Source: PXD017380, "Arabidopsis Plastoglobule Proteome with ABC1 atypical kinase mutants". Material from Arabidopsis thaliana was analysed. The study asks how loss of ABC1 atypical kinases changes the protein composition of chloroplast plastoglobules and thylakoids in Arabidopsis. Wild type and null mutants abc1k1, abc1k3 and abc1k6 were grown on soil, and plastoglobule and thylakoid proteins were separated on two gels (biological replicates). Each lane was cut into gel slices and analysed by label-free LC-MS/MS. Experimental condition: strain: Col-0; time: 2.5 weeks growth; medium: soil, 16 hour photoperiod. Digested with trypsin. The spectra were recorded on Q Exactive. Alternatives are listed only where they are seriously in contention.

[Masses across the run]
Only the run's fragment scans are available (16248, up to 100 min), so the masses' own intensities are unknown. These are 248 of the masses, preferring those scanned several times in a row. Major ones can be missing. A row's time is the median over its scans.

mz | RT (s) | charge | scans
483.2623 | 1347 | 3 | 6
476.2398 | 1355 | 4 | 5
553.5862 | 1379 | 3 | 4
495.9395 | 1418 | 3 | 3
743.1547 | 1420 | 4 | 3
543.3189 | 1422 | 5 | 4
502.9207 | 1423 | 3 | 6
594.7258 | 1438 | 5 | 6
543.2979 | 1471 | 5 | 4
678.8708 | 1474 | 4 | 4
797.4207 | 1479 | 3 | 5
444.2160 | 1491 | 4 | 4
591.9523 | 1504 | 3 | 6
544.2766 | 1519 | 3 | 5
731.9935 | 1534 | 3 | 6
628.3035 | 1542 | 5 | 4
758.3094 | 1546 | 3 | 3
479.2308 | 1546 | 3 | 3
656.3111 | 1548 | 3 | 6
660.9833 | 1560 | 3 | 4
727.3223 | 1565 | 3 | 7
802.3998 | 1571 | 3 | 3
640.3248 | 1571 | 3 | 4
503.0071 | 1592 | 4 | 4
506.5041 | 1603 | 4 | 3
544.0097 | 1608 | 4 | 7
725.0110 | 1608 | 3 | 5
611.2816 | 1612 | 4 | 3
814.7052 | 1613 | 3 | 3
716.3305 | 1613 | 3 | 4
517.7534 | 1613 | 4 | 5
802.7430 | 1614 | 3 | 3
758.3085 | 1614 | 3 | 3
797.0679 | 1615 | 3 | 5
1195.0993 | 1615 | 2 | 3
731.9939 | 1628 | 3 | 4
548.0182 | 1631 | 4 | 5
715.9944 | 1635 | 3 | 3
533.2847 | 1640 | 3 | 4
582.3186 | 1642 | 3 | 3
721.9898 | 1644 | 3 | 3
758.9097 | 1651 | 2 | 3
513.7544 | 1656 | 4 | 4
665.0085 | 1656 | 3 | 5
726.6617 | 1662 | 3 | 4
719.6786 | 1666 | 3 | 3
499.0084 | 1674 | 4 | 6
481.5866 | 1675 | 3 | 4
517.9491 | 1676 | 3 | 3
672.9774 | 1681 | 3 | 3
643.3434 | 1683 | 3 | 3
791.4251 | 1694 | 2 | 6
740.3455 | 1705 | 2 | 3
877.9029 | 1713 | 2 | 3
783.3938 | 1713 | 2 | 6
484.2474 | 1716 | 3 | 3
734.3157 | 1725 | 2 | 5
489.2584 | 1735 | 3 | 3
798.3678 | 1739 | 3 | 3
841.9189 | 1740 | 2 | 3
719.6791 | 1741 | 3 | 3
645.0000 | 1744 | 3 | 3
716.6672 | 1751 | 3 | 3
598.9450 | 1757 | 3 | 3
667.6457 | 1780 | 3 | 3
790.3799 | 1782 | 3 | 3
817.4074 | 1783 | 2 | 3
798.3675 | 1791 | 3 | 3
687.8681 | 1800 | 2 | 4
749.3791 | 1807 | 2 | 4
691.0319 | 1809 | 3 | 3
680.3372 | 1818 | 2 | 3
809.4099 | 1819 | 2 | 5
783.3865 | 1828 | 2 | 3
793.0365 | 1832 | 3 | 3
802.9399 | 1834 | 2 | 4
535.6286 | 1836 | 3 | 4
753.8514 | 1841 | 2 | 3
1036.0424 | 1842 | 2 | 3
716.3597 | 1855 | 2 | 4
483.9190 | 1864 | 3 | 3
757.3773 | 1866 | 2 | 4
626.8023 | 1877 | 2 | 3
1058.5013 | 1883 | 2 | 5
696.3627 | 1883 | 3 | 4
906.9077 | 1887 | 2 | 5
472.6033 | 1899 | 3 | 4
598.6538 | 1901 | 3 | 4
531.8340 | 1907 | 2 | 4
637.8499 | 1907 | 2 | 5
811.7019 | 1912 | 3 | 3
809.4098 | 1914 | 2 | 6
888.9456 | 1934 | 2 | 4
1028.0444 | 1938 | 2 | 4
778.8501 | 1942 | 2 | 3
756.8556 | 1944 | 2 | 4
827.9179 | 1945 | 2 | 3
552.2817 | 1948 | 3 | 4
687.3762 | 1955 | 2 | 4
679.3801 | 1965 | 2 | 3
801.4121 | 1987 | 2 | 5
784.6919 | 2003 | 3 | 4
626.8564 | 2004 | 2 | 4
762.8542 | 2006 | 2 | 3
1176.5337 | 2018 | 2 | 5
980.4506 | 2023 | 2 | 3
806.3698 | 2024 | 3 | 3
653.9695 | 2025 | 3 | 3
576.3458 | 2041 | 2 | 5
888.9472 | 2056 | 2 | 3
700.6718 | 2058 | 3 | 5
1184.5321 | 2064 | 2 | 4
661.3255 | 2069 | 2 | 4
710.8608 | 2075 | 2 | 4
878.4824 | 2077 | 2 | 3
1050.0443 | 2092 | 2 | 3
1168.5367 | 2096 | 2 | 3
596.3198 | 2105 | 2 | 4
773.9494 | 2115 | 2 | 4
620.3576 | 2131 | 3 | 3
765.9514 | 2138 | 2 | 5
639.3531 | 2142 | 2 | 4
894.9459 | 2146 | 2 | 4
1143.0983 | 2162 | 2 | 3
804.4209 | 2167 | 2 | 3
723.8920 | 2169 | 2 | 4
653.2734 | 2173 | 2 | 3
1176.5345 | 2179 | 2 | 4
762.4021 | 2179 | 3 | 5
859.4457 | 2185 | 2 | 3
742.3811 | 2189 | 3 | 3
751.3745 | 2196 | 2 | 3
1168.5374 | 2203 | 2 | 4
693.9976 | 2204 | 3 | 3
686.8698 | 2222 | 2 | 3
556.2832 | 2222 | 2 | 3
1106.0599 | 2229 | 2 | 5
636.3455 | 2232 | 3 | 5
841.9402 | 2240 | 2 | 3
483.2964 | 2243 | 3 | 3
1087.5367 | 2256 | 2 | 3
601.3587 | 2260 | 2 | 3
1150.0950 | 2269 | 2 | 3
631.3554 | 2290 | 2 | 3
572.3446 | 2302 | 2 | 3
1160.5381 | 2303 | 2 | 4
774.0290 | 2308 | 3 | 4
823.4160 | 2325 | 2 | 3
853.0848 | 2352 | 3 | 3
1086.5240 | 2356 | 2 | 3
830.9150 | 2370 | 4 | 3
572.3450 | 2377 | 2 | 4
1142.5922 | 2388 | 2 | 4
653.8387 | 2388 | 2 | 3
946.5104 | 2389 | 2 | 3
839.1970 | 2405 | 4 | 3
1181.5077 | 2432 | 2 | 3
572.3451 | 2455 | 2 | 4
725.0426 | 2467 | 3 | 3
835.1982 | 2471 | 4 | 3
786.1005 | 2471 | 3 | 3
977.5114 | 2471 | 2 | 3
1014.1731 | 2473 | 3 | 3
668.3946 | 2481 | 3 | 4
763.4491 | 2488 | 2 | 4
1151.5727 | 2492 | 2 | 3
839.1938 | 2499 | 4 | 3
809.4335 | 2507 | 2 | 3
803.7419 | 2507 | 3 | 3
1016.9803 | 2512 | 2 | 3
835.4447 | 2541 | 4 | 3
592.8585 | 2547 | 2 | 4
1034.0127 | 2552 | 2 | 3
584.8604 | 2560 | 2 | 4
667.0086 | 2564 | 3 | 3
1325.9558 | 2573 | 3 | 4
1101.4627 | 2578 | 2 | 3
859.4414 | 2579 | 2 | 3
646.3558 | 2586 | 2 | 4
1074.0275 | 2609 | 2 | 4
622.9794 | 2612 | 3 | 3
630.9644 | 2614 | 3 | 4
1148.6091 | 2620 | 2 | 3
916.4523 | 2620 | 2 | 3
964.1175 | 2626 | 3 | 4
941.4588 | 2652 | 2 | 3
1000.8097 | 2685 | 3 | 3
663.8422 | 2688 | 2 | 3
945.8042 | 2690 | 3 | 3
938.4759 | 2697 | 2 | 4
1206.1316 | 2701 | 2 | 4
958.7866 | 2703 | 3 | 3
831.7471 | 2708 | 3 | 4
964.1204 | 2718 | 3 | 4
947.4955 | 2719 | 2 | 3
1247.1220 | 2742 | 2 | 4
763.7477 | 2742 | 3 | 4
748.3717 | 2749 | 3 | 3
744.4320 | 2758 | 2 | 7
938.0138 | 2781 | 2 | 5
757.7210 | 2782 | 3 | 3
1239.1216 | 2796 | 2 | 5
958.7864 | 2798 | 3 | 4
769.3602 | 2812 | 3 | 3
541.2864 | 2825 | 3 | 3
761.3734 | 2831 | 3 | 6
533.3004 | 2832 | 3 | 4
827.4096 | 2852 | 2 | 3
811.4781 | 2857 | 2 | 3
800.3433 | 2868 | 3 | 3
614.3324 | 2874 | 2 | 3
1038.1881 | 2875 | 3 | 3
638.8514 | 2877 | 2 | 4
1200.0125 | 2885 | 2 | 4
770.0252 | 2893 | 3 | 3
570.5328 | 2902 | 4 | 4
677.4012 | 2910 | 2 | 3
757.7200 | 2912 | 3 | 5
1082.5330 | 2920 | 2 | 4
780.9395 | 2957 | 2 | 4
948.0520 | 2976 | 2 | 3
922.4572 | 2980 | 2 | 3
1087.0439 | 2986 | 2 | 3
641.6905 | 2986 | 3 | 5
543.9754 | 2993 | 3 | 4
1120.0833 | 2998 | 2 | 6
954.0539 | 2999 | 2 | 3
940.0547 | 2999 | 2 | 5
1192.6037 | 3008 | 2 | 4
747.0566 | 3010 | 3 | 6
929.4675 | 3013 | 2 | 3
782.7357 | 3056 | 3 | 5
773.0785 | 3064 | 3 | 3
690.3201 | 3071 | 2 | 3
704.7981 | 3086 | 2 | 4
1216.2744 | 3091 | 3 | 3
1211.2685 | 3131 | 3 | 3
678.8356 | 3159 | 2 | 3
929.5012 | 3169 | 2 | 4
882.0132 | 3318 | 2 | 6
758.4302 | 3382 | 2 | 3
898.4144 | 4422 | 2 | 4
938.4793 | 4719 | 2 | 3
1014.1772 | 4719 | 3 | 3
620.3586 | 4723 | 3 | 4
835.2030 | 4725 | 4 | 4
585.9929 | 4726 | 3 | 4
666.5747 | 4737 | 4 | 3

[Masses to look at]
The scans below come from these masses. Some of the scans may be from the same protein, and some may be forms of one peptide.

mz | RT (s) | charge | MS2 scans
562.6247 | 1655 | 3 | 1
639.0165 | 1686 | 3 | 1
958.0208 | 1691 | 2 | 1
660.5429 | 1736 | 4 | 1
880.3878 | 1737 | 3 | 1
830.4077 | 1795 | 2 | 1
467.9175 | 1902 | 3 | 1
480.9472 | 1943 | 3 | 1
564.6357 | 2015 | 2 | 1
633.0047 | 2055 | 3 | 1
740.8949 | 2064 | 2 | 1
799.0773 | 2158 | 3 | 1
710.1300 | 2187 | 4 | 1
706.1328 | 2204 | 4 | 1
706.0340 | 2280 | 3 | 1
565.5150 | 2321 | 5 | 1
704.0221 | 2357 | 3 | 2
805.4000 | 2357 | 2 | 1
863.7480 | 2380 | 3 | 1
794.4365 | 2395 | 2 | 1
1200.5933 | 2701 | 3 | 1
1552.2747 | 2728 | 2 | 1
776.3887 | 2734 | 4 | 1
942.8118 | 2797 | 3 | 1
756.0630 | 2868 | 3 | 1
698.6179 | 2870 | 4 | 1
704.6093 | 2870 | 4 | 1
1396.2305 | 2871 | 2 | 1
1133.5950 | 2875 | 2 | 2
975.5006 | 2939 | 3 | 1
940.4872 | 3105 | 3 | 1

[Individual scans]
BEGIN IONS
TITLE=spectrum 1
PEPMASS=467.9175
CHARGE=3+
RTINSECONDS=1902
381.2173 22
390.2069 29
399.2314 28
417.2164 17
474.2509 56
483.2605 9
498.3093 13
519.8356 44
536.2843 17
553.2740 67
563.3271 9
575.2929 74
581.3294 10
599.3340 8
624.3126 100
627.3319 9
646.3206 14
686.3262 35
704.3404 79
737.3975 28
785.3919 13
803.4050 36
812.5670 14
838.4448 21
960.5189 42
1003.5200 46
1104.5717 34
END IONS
Sequences that fit:
1) SLPTSLVETGQNR	almost certain
Fragment annotation: 704.34 -> y6+, 575.29 -> y5+, 474.25 -> y4+, 1003.52 -> y9+, 803.41 -> y7+, 686.33 -> y6-H2O+, 1104.57 -> y10+, 399.23 -> b4+, 381.22 -> b4-H2O+, 417.22 -> y3+, 785.39 -> y7-H2O+, 581.33 -> b6-H2O+, 599.33 -> b6+

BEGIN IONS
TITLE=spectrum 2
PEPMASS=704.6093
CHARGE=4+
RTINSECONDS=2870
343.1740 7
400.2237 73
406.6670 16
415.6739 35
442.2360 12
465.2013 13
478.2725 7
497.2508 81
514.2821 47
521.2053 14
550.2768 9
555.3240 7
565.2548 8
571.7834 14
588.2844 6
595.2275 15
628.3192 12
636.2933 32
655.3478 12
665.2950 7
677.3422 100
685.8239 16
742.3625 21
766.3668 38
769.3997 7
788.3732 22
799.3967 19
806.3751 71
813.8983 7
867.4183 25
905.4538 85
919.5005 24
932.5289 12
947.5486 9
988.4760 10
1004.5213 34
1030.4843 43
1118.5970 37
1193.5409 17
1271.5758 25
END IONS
Sequences that fit:
1) DVLNILHNLQGDLVGADVVEYNPQR with an aluminium ion in place of three protons (+23.958 Da) (unlocalised)	highly likely
Fragment annotation: 677.34 -> y5+, 905.45 -> y7+, 497.25 -> y4-NH3+, 400.22 -> y3+, 806.38 -> y6+, 514.28 -> y4+, 1004.52 -> y8+, 636.29 -> y11++, 1271.58 -> y11+, 919.50 -> b8+, 788.37 -> y6-H2O+, 742.36 -> y13++, 685.82 -> y12++, 442.24 -> b4+, 555.32 -> b5+

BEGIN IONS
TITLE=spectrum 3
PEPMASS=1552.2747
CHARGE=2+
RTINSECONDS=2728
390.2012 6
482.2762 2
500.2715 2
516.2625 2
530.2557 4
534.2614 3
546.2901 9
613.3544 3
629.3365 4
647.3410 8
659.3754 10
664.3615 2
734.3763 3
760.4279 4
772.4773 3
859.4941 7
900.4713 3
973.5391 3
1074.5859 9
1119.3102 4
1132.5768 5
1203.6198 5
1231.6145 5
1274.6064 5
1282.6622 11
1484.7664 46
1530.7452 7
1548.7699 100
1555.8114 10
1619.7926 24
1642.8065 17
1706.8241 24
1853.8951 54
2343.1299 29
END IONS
Sequences that fit:
1) LAFSEVLSSDTVFSAPM(ox)TETNSLLGVDQK as its M+1 isotope	more likely than not
2) LAFSEVLSSDTVFSAP(ox)MTETNSLLGVDQK as its M+1 isotope	less likely
Fragment annotation (best match): 1548.77 -> y14+, 1853.90 -> y17+, 1484.77 -> y14-CH4SO+, 2343.13 -> y22+, 1706.82 -> y16+, 1619.79 -> y15+, 1555.81 -> y15-CH4SO+, 659.38 -> y6+, 1074.59 -> y10+, 546.29 -> y5+, 647.34 -> b6+, 1530.75 -> y14-H2O+, 859.49 -> y8+, 390.20 -> y3+, 1203.62 -> y11+, 1231.61 -> b12-H2O+, 629.34 -> b6-H2O+, 760.43 -> b7+, 530.26 -> b5-H2O+, 973.54 -> y9+

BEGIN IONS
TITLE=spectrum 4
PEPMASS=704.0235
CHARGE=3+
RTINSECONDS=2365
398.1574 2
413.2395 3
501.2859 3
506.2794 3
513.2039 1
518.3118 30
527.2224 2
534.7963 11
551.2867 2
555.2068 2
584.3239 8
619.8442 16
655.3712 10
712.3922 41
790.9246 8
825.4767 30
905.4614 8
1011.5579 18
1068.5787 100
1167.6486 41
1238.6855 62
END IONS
Sequences that fit: not identified

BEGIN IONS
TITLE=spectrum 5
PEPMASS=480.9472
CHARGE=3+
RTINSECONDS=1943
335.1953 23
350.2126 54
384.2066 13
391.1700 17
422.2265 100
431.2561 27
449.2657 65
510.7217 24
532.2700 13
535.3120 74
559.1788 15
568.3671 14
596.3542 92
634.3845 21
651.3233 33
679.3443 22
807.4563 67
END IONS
Sequences that fit:
1) IVHVFPNVISTSK	almost certain
Fragment annotation: 422.23 -> y4+, 596.35 -> b5+, 535.31 -> y5+, 807.46 -> b7+, 335.20 -> y3+, 634.38 -> y6+, 568.37 -> a5+, 384.21 -> internal HVF

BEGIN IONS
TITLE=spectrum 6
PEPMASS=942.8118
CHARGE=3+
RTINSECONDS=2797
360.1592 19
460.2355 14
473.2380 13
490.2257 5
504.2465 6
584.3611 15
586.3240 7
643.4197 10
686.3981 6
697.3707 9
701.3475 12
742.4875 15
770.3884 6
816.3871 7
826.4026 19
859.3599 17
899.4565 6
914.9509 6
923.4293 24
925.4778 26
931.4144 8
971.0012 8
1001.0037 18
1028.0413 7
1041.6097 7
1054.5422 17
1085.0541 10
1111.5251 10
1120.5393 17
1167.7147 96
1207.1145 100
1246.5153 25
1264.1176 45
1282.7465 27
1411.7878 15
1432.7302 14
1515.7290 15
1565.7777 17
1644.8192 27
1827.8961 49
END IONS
Sequences that fit:
1) (ac)-ASVNPFDLLDDDAEDPSQIVASKPLK	highly likely
Fragment annotation: 1207.11 -> y22++, 1167.71 -> y11+, 1827.90 -> y17+, 1264.12 -> y23++, 1282.75 -> y12+, 360.16 -> internal PFD, 584.36 -> y11++, 742.49 -> y7+, 1411.79 -> y13+, 473.24 -> internal PFDL, 1085.05 -> y20++, 643.42 -> y6+, 971.00 -> y18++, 586.32 -> internal PFDLL

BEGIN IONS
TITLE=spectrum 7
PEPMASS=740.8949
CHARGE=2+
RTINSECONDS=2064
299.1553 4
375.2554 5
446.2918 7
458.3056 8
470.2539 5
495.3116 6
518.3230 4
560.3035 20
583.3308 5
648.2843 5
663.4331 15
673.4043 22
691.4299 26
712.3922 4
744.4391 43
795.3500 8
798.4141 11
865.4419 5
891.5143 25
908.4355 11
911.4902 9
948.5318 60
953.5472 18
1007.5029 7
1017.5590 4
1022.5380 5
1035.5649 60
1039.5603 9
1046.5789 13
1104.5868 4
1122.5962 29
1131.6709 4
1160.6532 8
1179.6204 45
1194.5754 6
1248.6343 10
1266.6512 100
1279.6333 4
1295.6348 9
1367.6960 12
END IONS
Sequences that fit:
1) LTSGSSGFALNAISR	almost certain
Fragment annotation: 1266.65 -> y13+, 1035.56 -> y10+, 948.53 -> y9+, 1179.62 -> y12+, 744.44 -> y7+, 1122.60 -> y11+, 891.51 -> y8+, 673.40 -> y6+, 1367.70 -> y14+, 1248.63 -> y13-H2O+, 1017.56 -> y10-H2O+, 1104.59 -> y11-H2O+

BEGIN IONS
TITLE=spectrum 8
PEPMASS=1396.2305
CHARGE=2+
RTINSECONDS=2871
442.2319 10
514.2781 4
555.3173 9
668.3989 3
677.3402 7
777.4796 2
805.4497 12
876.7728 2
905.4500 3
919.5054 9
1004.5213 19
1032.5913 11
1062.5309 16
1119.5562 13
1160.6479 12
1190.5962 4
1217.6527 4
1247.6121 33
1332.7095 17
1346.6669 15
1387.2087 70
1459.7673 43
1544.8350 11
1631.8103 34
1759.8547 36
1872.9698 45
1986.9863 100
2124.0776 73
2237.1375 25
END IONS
Relative to scan 2, the neutral mass is about 23.96 Da lighter. Recurring here: scan 2's b4+, b5+, b8+, y4+, y5+, y7+ and y8+. Moved by the same mass: scan 2's y11+ to 1247.61.
Sequences that fit:
1) DVLNILHNLQGDLVGADVVEYNPQR	almost certain
Fragment annotation: 1986.99 -> y18+, 2124.08 -> y19+, 1387.21 -> precursor-H2O++, 1872.97 -> y17+, 1459.77 -> y13+, 1759.85 -> y16+, 1631.81 -> y15+, 1247.61 -> y11+, 2237.14 -> y20+, 1004.52 -> y8+, 1332.71 -> b12+, 1062.53 -> y19++, 1346.67 -> y12+, 1119.56 -> y9+, 805.45 -> b7+, 1160.65 -> b10+, 1544.84 -> b14+, 1032.59 -> b9+, 442.23 -> b4+, 555.32 -> b5+, 919.51 -> b8+, 677.34 -> y5+, 514.28 -> y4+, 1190.60 -> y10+, 1217.65 -> b11+, 668.40 -> b6+, 905.45 -> y7+

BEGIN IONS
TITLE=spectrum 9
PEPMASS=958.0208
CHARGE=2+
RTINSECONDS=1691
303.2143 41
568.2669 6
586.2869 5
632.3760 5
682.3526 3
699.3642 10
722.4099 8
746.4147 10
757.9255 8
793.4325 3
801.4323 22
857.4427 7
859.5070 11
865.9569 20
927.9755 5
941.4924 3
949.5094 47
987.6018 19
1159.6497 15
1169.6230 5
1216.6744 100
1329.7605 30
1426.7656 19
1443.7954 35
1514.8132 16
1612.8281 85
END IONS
Sequences that fit:
1) ALESANLGGDKLNTIDKR	almost certain
Fragment annotation: 1216.67 -> y11+, 1612.83 -> b16+, 949.51 -> precursor-NH3++, 303.21 -> y2+, 1443.80 -> y13+, 1329.76 -> y12+, 801.43 -> y15++, 865.96 -> y16++, 1426.77 -> y13-NH3+, 987.60 -> y8+, 1514.81 -> y14+, 1159.65 -> y10+, 859.51 -> y7+, 699.36 -> b7+, 746.41 -> y6+, 757.93 -> y14++, 722.41 -> y13++, 857.44 -> y16-NH3++, 568.27 -> b6-H2O+, 1169.62 -> b12+, 586.29 -> b6+, 632.38 -> y5+, 682.35 -> b7-NH3+

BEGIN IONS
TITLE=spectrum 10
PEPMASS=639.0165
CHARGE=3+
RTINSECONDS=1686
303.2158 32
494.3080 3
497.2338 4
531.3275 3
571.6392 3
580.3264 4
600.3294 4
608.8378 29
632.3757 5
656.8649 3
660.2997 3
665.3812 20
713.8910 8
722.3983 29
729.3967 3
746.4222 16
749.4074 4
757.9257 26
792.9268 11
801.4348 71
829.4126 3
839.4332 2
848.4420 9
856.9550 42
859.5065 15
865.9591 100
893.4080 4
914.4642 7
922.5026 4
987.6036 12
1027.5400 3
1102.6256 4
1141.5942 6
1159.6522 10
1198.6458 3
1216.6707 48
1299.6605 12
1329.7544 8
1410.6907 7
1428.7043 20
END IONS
The same neutral mass as scan 9, at another charge and at about the same time. Recurring here: that scan's y8+, y10+, y11+, y12+, y13++, y14++, y15++ and y16++.
Sequences that fit:
1) ALESANLGGDKLNTIDKR	almost certain
Fragment annotation: 865.96 -> y16++, 801.43 -> y15++, 1216.67 -> y11+, 856.96 -> y16-H2O++, 303.22 -> y2+, 722.40 -> y13++, 608.84 -> y11++, 757.93 -> y14++, 665.38 -> y12++, 746.42 -> y6+, 859.51 -> y7+, 987.60 -> y8+, 792.93 -> y15-NH3++, 1159.65 -> y10+, 1329.75 -> y12+, 713.89 -> y13-NH3++, 632.38 -> y5+, 922.50 -> y17++, 600.33 -> y11-NH3++, 749.41 -> b15++, 580.33 -> y10++, 1102.63 -> y9+, 494.31 -> y8++, 1198.65 -> y11-H2O+, 656.86 -> y12-NH3++, 531.33 -> y4+, 729.40 -> y6-NH3+

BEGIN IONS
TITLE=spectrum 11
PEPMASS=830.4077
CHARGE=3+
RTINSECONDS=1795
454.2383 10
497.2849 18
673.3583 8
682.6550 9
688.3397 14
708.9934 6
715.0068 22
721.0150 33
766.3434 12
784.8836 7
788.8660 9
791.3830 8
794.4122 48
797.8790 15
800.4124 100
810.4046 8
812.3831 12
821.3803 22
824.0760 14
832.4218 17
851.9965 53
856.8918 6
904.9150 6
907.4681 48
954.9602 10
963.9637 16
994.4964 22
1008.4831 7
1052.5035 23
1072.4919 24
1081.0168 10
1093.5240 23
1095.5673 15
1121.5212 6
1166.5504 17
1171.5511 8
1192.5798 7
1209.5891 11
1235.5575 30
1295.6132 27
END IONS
Sequences that fit:
1) VLDPHTLSDDVSNTSPHAQETPK as its M+1 isotope	almost certain
Fragment annotation: 907.47 -> y8+, 721.02 -> y20+++, 1072.49 -> b20++, 1093.52 -> b10+, 994.50 -> y9+, 963.96 -> y18++, 824.08 -> precursor-H2O+++, 688.34 -> b13-H2O++, 1209.59 -> y11+, 454.24 -> y8++, 1081.02 -> y20++, 954.96 -> y18-H2O++, 791.38 -> b15++, 1171.55 -> b22++, 673.36 -> y6+, 810.40 -> y7+, 1192.58 -> b11+, 856.89 -> y16++, 904.92 -> y17-NH3++

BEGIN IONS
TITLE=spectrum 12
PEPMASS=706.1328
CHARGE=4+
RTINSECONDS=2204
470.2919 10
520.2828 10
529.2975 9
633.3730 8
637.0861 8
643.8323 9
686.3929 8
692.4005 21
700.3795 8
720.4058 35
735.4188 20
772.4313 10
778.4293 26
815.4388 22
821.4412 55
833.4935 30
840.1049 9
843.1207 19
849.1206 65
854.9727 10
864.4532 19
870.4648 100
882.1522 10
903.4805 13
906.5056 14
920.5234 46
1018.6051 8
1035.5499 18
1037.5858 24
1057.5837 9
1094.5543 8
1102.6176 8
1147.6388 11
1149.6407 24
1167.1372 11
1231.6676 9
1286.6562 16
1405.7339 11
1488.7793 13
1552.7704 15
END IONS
Sequences that fit:
1) LVM(ox)EEEPLRPLVIGGDHSISYPVVR	about even
2) LVM(ox)EEEPLRPLVLGGDHSISYPVVR	about even
Fragment annotation (best match): 870.46 -> y23+++, 821.44 -> y22+++, 920.52 -> y8+, 720.41 -> y6+, 833.49 -> y7+, 778.43 -> y21+++, 692.40 -> y19+++, 735.42 -> y20+++, 1286.66 -> y12+, 903.48 -> y24+++, 1167.14 -> y21++, 1405.73 -> b12-NH3+, 520.28 -> y9-H2O++, 854.97 -> y16++, 529.30 -> y9++, 643.83 -> y12++, 1231.67 -> y22++, 1057.58 -> y9+, 633.37 -> y5+, 700.38 -> y13++, 1102.62 -> y20++

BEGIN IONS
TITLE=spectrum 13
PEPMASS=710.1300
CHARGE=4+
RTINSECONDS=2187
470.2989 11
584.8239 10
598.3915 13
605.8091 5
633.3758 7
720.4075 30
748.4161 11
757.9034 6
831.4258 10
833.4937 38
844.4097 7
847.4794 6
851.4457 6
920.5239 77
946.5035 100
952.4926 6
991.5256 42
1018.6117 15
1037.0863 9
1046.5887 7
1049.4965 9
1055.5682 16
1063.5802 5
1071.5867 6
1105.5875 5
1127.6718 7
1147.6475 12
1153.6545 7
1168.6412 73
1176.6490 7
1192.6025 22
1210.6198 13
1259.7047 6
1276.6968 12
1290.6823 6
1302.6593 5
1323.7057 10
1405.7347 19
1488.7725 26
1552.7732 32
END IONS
Sequences that fit:
1) LVM(ox)EEEPLRPLVIGGDH(ox)SISYPVVR	less likely
Fragment annotation: 946.50 -> precursor+++, 920.52 -> y8+, 833.49 -> y7+, 720.41 -> y6+, 1192.60 -> b10-H2O+, 1405.73 -> b12-NH3+, 1055.57 -> y9-H2O+, 1210.62 -> b10+, 1323.71 -> b11+, 1037.09 -> y19-H2O++, 633.38 -> y5+, 757.90 -> y14++, 1259.70 -> b11-CH4SO+, 605.81 -> b10++, 1302.66 -> y12+

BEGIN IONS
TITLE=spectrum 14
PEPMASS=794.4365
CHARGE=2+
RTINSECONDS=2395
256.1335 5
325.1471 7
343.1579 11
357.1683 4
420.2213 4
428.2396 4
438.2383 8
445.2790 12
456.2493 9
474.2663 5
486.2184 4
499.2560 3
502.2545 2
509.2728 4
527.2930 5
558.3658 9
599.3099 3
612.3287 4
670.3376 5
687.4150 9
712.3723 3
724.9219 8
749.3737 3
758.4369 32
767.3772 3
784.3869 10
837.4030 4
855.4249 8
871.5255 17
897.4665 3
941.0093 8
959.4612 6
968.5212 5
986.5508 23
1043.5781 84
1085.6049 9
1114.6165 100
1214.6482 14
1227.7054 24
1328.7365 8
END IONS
Sequences that fit:
1) ATSTLAGDLAEINAIK	almost certain
Fragment annotation: 1114.62 -> y11+, 1043.58 -> y10+, 758.44 -> y7+, 1227.71 -> y12+, 986.55 -> y9+, 871.53 -> y8+, 445.28 -> y4+, 343.16 -> b4-H2O+, 558.37 -> y5+, 456.25 -> b5-H2O+, 687.42 -> y6+, 1328.74 -> y13+

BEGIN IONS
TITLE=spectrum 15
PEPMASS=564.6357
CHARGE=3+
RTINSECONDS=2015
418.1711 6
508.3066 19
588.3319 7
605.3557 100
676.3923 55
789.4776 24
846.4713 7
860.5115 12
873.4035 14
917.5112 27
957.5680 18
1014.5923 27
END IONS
Sequences that fit:
1) NSSFLEGPALAPPHVR	highly likely
Fragment annotation: 605.36 -> y5+, 676.39 -> y6+, 1014.59 -> y10+, 789.48 -> y7+, 508.31 -> y4+, 957.57 -> y9+, 860.51 -> y8+, 588.33 -> y5-NH3+, 418.17 -> b4-H2O+

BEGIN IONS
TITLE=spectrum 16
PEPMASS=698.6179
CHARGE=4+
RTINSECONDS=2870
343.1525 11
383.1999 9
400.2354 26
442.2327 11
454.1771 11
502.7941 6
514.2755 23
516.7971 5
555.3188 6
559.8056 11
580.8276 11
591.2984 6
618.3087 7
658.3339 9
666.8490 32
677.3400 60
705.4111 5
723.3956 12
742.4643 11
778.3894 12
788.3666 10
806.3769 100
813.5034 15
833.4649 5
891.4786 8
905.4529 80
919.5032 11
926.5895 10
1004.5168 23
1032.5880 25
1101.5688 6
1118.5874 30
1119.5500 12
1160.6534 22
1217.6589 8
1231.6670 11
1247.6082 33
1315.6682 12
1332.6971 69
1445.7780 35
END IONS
Same neutral mass as scan 8, at another charge and at about the same time. Recurring here: scan 8's b11+, b12+, y4+, y5+, y7+, y8+, y9+ and y11+.
Sequences that fit:
1) DVLNILHNLQGDLVGADVVEYNPQR	almost certain
Fragment annotation: 806.38 -> y6+, 905.45 -> y7+, 1332.70 -> b12+, 677.34 -> y5+, 1445.78 -> b13+, 1247.61 -> y11+, 666.85 -> b12++, 400.24 -> y3+, 1032.59 -> b9+, 514.28 -> y4+, 1004.52 -> y8+, 1160.65 -> b10+, 1119.55 -> y9+, 723.40 -> b13++, 1315.67 -> b12-NH3+, 919.50 -> b8+, 442.23 -> b4+, 580.83 -> b10++, 788.37 -> y6-H2O+, 658.33 -> b12-NH3++, 1217.66 -> b11+, 555.32 -> b5+, 516.80 -> b9++

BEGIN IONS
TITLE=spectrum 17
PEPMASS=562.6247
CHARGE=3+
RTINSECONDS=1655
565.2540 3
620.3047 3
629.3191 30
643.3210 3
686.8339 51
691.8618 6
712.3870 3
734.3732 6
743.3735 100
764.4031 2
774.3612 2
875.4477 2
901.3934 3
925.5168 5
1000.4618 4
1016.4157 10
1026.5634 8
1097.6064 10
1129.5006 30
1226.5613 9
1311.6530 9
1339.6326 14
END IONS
Sequences that fit:
1) TVIDC(cam)ATGRPEEPIK	almost certain
Fragment annotation: 743.37 -> y13++, 686.83 -> y12++, 629.32 -> y11++, 1097.61 -> y10+, 1026.56 -> y9+, 734.37 -> y13-H2O++, 925.52 -> y8+, 712.39 -> y6+

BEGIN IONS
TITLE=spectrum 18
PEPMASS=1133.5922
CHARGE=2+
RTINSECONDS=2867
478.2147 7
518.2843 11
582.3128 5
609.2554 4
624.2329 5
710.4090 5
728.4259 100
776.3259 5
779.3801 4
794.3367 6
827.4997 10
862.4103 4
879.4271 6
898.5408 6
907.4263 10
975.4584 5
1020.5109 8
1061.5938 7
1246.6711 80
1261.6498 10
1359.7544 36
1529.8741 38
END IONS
Sequences that fit:
1) LC(cam)GFMQGLIGQYAVPILEEK	almost certain
Fragment annotation: 728.43 -> y6+, 1246.67 -> y11+, 1529.87 -> y14+, 1359.75 -> y12+, 518.28 -> y4+, 827.50 -> y7+, 907.43 -> b8+, 1020.51 -> b9+, 1061.59 -> y9+, 478.21 -> b4+, 898.54 -> y8+, 879.43 -> a8+, 794.34 -> b7+, 710.41 -> y6-H2O+, 582.31 -> internal PILEE, 776.33 -> b7-H2O+, 609.26 -> b5+

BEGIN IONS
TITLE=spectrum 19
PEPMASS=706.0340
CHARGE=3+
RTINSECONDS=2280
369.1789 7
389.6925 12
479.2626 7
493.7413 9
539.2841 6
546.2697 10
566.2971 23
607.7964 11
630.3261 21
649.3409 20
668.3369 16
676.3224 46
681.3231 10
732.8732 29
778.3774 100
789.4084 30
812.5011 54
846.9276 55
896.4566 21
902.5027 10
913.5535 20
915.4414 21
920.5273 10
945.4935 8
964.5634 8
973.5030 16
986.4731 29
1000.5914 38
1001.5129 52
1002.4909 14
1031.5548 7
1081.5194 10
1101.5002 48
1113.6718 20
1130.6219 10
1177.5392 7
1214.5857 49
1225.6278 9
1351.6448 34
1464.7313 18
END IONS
Sequences that fit:
1) LGGPVDILHLDAHPDIYDR	almost certain
Fragment annotation: 778.38 -> y6+, 846.93 -> y14++, 1214.59 -> y10+, 1101.50 -> y9+, 676.32 -> y11++, 1351.64 -> y11+, 789.41 -> y13++, 732.87 -> y12++, 986.47 -> y8+, 566.30 -> y4+, 896.46 -> y15++, 630.33 -> y16+++, 915.44 -> y7+, 1464.73 -> y12+, 668.34 -> y18+++, 973.50 -> y17++, 389.69 -> y6++, 607.80 -> y10++, 681.32 -> y5+, 902.50 -> b9+, 1130.62 -> b11+, 493.74 -> y8++, 369.18 -> internal GPVD, 479.26 -> internal DILH, 539.28 -> b6+

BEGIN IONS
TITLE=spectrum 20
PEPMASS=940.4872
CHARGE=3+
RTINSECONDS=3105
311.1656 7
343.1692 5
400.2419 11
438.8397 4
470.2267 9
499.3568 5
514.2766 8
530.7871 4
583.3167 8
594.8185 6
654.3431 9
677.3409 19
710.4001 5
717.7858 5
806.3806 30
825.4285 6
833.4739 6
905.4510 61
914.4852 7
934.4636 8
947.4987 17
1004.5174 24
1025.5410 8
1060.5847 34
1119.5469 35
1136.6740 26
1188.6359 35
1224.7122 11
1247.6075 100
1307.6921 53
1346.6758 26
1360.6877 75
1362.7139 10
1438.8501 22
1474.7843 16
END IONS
Sequences that fit:
1) (fo)-DVLNILHNLQGDLVGADVVEYNPQR	about even
Fragment annotation: 1247.61 -> y11+, 1360.69 -> b12+, 905.45 -> y7+, 1188.64 -> b10+, 1119.55 -> y9+, 1060.58 -> b9+, 806.38 -> y6+, 1346.68 -> y12+, 1004.52 -> y8+, 677.34 -> y5+, 947.50 -> b8+, 470.23 -> b4+, 583.32 -> b5+, 514.28 -> y4+, 594.82 -> b10++, 530.79 -> b9++

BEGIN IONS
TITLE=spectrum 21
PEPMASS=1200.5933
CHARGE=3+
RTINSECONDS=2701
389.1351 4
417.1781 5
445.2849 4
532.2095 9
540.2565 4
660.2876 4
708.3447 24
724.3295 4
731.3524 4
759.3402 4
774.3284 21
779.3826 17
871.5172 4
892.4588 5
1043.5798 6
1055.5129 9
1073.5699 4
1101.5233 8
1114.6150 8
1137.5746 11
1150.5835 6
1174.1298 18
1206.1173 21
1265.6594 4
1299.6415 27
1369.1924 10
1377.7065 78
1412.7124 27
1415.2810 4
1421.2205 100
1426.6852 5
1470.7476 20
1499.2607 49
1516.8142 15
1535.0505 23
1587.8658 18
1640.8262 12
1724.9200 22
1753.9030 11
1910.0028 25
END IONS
Sequences that fit:
1) C(cam)LE(me)DAGVSPEEVNYINAHATSTLAGDLAEINAIK	less likely
Fragment annotation: 1421.22 -> y27++, 1377.71 -> y26++, 1499.26 -> y29++, 1412.71 -> y27-NH3++, 1910.00 -> y19+, 1724.92 -> y17+, 1470.75 -> y28++, 1587.87 -> y16+, 1516.81 -> y15+, 1369.19 -> y26-NH3++, 532.21 -> b4+, 1114.62 -> y11+, 1043.58 -> y10+, 1150.58 -> y22++, 417.18 -> b3+, 759.34 -> b7+, 871.52 -> y8+, 445.28 -> y4+

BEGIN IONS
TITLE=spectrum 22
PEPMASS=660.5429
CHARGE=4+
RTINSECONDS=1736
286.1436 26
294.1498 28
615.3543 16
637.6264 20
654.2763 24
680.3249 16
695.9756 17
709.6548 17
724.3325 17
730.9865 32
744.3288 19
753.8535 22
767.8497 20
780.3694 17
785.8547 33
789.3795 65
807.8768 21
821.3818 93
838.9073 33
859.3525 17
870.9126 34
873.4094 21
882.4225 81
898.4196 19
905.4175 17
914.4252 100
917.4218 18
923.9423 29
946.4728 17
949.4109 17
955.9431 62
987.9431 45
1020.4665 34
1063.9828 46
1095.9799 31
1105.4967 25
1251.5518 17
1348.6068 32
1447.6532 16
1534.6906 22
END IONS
Sequences that fit:
1) GLDYSEM(ox)SVAYRPSHADATYDM(ox)K	almost certain
Fragment annotation: 914.43 -> y16++, 821.38 -> y14++, 882.42 -> y16-CH4SO++, 789.38 -> y14-CH4SO++, 955.94 -> y17-CH4SO++, 1063.98 -> y19-CH4SO++, 987.94 -> y17++, 870.91 -> y15++, 785.85 -> y13++, 838.91 -> y15-CH4SO++, 730.99 -> y19+++, 1095.98 -> y19++, 294.15 -> y2+, 286.14 -> b3+, 753.85 -> y13-CH4SO++, 744.33 -> y6+, 859.35 -> y7+, 1251.55 -> y11+, 905.42 -> y16-H2O++, 680.32 -> y6-CH4SO+

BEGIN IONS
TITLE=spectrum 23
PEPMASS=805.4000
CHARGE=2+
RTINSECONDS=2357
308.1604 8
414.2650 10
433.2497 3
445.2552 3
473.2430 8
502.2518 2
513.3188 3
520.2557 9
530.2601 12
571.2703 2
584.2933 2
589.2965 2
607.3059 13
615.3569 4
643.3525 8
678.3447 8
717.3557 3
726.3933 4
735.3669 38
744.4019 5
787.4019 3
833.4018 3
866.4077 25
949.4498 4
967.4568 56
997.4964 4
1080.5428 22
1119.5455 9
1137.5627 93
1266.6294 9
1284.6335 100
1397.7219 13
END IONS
Sequences that fit:
1) DPIFGLTMGASSQASK	almost certain
Fragment annotation: 1284.63 -> y13+, 1137.56 -> y12+, 967.46 -> y10+, 735.37 -> y8+, 866.41 -> y9+, 1080.54 -> y11+, 1397.72 -> y14+, 607.31 -> y6+, 530.26 -> b5+, 1266.63 -> y13-H2O+, 1119.55 -> y12-H2O+, 473.24 -> b4+, 678.34 -> y7+, 308.16 -> b3-H2O+, 643.35 -> b6+, 744.40 -> b7+, 949.45 -> y10-H2O+, 726.39 -> b7-H2O+, 615.36 -> a6+, 717.36 -> y8-H2O+, 589.30 -> y6-H2O+

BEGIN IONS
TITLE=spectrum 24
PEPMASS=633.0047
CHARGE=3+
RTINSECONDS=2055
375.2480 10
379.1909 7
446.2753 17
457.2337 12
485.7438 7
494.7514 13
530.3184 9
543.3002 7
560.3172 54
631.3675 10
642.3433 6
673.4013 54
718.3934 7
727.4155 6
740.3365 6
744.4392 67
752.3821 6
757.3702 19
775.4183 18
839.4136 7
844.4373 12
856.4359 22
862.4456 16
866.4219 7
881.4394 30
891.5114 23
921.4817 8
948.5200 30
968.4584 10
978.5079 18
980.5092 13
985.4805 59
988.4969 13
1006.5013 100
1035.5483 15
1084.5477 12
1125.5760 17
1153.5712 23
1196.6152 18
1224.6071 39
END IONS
Against scan 7, the neutral mass is about 416.22 Da heavier. Shared peaks include that scan's y6+, y7+, y8+ and y9+.
Sequences that fit:
1) RPYLTSGSSGFALNAISR	almost certain
Fragment annotation: 1006.50 -> b10+, 744.44 -> y7+, 560.32 -> y5+, 673.40 -> y6+, 1224.61 -> b12+, 948.52 -> y9+, 891.51 -> y8+, 1153.57 -> b11+, 775.42 -> b7+, 1196.62 -> a12+, 978.51 -> a10+, 446.28 -> y4+, 1125.58 -> a11+, 862.45 -> b8+, 988.50 -> b10-H2O+, 494.75 -> b10-H2O++, 844.44 -> b8-H2O+, 631.37 -> b5+, 530.32 -> b4+, 718.39 -> b6+, 727.42 -> y7-NH3+

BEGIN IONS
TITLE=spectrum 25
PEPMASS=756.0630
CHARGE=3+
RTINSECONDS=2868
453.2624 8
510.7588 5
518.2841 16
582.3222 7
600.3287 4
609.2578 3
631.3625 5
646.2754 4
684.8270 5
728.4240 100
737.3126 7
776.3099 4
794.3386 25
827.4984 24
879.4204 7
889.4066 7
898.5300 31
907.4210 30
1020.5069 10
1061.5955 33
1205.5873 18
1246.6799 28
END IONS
Same neutral mass as scan 18, at another charge and at about the same time. Shared peaks include scan 18's b8+, b9+, y4+, y6+, y7+, y8+, y9+ and y11+.
Sequences that fit:
1) LC(cam)GFMQGLIGQYAVPILEEK	almost certain
Fragment annotation: 728.42 -> y6+, 1061.60 -> y9+, 898.53 -> y8+, 907.42 -> b8+, 1246.68 -> y11+, 794.34 -> b7+, 827.50 -> y7+, 1205.59 -> b11+, 518.28 -> y4+, 1020.51 -> b9+, 889.41 -> b8-H2O+, 737.31 -> b6+, 609.26 -> b5+

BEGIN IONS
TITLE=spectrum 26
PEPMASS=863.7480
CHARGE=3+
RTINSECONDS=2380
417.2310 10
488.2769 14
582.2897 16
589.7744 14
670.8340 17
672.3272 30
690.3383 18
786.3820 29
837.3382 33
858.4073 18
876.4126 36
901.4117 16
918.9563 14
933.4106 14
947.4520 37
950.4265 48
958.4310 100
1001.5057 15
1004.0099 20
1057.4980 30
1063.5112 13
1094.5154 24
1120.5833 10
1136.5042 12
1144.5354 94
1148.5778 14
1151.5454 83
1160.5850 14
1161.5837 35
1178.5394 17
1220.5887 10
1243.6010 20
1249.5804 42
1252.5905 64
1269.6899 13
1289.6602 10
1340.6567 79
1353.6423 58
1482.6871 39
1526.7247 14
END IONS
Sequences that fit:
1) SNNKDDYLIDAPVSVGDGFSFSGGK	almost certain
Fragment annotation: 958.43 -> y10+, 1144.54 -> y12+, 1340.66 -> y14+, 950.43 -> b8+, 1249.58 -> b11+, 837.34 -> b7+, 1057.50 -> y11+, 786.38 -> y8+, 1243.60 -> y13+, 670.83 -> y14++, 1178.54 -> b10+, 901.41 -> y9+, 582.29 -> y6+, 589.77 -> b10++, 1526.72 -> y16+, 933.41 -> b8-NH3+, 1063.51 -> b9+

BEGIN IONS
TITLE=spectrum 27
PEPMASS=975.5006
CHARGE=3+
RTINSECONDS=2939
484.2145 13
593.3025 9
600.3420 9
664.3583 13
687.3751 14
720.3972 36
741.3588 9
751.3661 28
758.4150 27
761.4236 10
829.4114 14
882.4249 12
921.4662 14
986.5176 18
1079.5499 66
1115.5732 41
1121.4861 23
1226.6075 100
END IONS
Sequences that fit:
1) SAGIQSDVAASALVGASNVFGTAVASSLMDK	about even
Fragment annotation: 1226.61 -> y12+, 1079.55 -> y11+, 751.37 -> y7+, 921.47 -> y9+, 829.41 -> b9+, 882.42 -> b10-H2O+, 593.30 -> y5+

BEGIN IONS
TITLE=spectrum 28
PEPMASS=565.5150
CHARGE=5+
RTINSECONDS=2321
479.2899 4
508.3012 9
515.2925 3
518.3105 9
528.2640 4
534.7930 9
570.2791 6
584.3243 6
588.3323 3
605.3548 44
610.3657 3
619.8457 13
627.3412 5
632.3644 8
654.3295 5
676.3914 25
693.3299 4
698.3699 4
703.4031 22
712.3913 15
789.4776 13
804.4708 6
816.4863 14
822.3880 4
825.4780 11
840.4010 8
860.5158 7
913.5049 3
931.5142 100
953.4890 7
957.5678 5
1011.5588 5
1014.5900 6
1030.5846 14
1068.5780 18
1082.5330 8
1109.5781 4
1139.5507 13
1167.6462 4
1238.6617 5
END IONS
Sequences that fit:
1) ATTALLGVPLGHNSSFLEGPALAPPHVR as its M+1 isotope	highly likely
Fragment annotation: 605.35 -> y5+, 676.39 -> y6+, 789.48 -> y7+, 508.30 -> y4+, 860.52 -> y8+, 1014.59 -> y10+, 957.57 -> y9+, 479.29 -> y9++, 588.33 -> y5-NH3+

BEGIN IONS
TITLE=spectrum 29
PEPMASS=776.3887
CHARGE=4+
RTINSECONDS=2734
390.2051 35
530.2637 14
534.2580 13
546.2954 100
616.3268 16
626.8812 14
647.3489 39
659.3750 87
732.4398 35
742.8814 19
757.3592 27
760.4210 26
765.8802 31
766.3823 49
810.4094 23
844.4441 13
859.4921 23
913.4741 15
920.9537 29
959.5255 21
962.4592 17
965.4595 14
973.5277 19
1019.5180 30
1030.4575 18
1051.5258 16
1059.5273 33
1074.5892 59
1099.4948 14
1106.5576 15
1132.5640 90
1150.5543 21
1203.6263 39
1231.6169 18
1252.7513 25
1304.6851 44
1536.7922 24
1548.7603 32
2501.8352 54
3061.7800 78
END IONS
Sequences that fit:
1) LAFSEVLSSDTVFSAPM(ox)TETNSLLGVDQK	highly likely
Fragment annotation: 546.30 -> y5+, 1132.56 -> b11-H2O+, 659.38 -> y6+, 1074.59 -> y10+, 766.38 -> y14-NH3++, 1304.69 -> y12+, 1203.63 -> y11+, 647.35 -> b6+, 390.21 -> y3+, 1548.76 -> y14+, 765.88 -> y14-H2O++, 760.42 -> b7+, 859.49 -> y8+, 810.41 -> y15++, 1150.55 -> b11+, 973.53 -> y9+, 1231.62 -> b12-H2O+, 530.26 -> b5-H2O+

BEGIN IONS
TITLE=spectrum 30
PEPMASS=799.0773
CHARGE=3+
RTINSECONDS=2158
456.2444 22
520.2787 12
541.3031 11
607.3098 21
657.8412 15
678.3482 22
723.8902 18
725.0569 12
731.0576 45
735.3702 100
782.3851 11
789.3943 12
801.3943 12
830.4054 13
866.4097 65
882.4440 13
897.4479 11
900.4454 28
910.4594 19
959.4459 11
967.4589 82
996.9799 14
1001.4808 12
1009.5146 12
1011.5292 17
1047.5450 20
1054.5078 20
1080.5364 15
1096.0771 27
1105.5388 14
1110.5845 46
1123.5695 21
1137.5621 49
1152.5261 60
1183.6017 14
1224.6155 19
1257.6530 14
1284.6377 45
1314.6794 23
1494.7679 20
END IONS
Sequences that fit:
1) VGGSGVEAKDPIFGLTMGASSQASK as its M+1 isotope	highly likely
Fragment annotation: 735.37 -> y8+, 967.46 -> y10+, 866.41 -> y9+, 1137.56 -> y12+, 1110.58 -> b12+, 1284.64 -> y13+, 900.45 -> b10+, 1314.68 -> b14+, 678.35 -> y7+, 607.31 -> y6+, 1047.55 -> y21++, 1494.77 -> y15+, 657.84 -> b14++, 1080.54 -> y11+, 1257.65 -> b13+, 882.44 -> b10-H2O+, 520.28 -> y5+

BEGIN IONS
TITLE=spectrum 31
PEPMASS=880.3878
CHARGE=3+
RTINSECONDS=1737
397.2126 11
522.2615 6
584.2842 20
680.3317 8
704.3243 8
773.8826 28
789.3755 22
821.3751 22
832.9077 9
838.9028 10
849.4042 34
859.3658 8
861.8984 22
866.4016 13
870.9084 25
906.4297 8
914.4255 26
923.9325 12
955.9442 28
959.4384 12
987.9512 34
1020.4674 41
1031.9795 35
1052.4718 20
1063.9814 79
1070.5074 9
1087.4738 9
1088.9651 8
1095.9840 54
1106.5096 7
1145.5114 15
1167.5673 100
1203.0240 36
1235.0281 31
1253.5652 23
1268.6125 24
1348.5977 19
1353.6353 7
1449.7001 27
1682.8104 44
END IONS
Same neutral mass as scan 22, at another charge and at about the same time. Shared peaks include scan 22's y14++, y15++, y16++, y17++ and y19++.
Sequences that fit:
1) GLDYSEM(ox)SVAYRPSHADATYDM(ox)K	highly likely
Fragment annotation: 1063.98 -> y19-CH4SO++, 1095.98 -> y19++, 1020.47 -> y18-CH4SO++, 1203.02 -> y21-CH4SO++, 987.95 -> y17++, 1235.03 -> y21++, 955.94 -> y17-CH4SO++, 914.43 -> y16++, 870.91 -> y15++, 789.38 -> y14-CH4SO++, 821.38 -> y14++, 861.90 -> y15-H2O++, 1052.47 -> y18++, 1087.47 -> y19-NH3++, 704.32 -> y12++, 680.33 -> y6-CH4SO+

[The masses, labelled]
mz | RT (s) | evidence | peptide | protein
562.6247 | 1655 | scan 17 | TVIDC(cam)ATGRPEEPIK | HCF244
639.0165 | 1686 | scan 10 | ALESANLGGDKLNTIDKR | KAS1
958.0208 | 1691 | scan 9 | ALESANLGGDKLNTIDKR | KAS1
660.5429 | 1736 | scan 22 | GLDYSEM(ox)SVAYRPSHADATYDM(ox)K | EMB1144
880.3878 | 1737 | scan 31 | GLDYSEM(ox)SVAYRPSHADATYDM(ox)K | EMB1144
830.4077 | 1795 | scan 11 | VLDPHTLSDDVSNTSPHAQETPK as its M+1 isotope | Alpha/beta-Hydrolases superfamily protein (A4IJ41)
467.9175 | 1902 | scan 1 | SLPTSLVETGQNR | ARGAH2
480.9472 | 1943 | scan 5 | IVHVFPNVISTSK | MTERF8
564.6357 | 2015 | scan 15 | NSSFLEGPALAPPHVR | ARGAH2
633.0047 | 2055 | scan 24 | RPYLTSGSSGFALNAISR | AT4g12830/T20K18_180 (Q93ZN4)
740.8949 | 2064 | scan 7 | LTSGSSGFALNAISR | AT4g12830/T20K18_180 (Q93ZN4)
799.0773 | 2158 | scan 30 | VGGSGVEAKDPIFGLTMGASSQASK as its M+1 isotope | AT4g12830/T20K18_180 (Q93ZN4)
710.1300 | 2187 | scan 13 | LVM(ox)EEEPLRPLVIGGDH(ox)SISYPVVR (only a guess) | ARGAH2 (or a close relative), if the peptide is right
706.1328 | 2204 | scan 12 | LVM(ox)EEEPLRPLVIGGDHSISYPVVR (I or L uncertain) | ARGAH2 (or a close relative)
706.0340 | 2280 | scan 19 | LGGPVDILHLDAHPDIYDR | ARGAH2
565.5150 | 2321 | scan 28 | ATTALLGVPLGHNSSFLEGPALAPPHVR as its M+1 isotope | ARGAH2
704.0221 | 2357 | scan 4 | not assigned | -
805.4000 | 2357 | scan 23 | DPIFGLTMGASSQASK | AT4g12830/T20K18_180 (Q93ZN4)
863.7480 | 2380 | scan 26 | SNNKDDYLIDAPVSVGDGFSFSGGK | AT4g12830/T20K18_180 (Q93ZN4)
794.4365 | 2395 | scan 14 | ATSTLAGDLAEINAIK | KAS1
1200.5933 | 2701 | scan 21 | C(cam)LE(me)DAGVSPEEVNYINAHATSTLAGDLAEINAIK (only a guess) | KAS1, if the peptide is right
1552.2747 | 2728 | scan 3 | LAFSEVLSSDTVFSAPM(ox)TETNSLLGVDQK as its M+1 isotope (site uncertain) | HCF244
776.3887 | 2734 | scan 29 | LAFSEVLSSDTVFSAPM(ox)TETNSLLGVDQK | HCF244
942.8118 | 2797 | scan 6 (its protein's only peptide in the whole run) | (ac)-ASVNPFDLLDDDAEDPSQIVASKPLK | RGGB (rests on one peptide)
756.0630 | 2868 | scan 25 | LC(cam)GFMQGLIGQYAVPILEEK | HCF244
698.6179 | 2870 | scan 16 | DVLNILHNLQGDLVGADVVEYNPQR | ARGAH2
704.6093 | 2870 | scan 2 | DVLNILHNLQGDLVGADVVEYNPQR plus an aluminium ion in place of three protons (+23.958 Da), site not determined | ARGAH2
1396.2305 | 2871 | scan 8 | DVLNILHNLQGDLVGADVVEYNPQR | ARGAH2
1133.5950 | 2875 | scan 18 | LC(cam)GFMQGLIGQYAVPILEEK | HCF244
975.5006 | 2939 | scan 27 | SAGIQSDVAASALVGASNVFGTAVASSLMDK (uncertain) | At5g16150, if the peptide is right
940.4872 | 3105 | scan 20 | (fo)-DVLNILHNLQGDLVGADVVEYNPQR (only a guess) | ARGAH2, if the peptide is right

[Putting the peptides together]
- Scans 1, 2, 8, 12, 15, 16, 19 and 28: 6 peptides of Arginase 2, chloroplastic/mitochondrial (ARGAH2, Q9ZPF5). These scans cover residues 25-37, 65-92, 147-171, 177-195 and 296-320 of its 344 residues. 1 of the peptides could also come from a close relative. Scans 13 and 20 may belong here too.
- Scans 3, 17, 18, 25 and 29: 3 peptides of Protein HIGH CHLOROPHYLL FLUORESCENCE PHENOTYPE 244, chloroplastic (HCF244, O65502). These scans cover residues 147-161, 222-241 and 333-361 of its 395 residues.
- Scans 7, 23, 24, 26 and 30: 5 peptides of AT4g12830/T20K18_180 (At4g12830, Q93ZN4). These scans cover residues 47-71, 94-118 and 291-308 of its 393 residues.
- Scans 9, 10 and 14: 2 peptides of 3-oxoacyl-[acyl-carrier-protein] synthase I, chloroplastic (KAS1, P52410). These scans cover residues 142-159 and 365-380 of its 473 residues. Scan 21 may belong here too.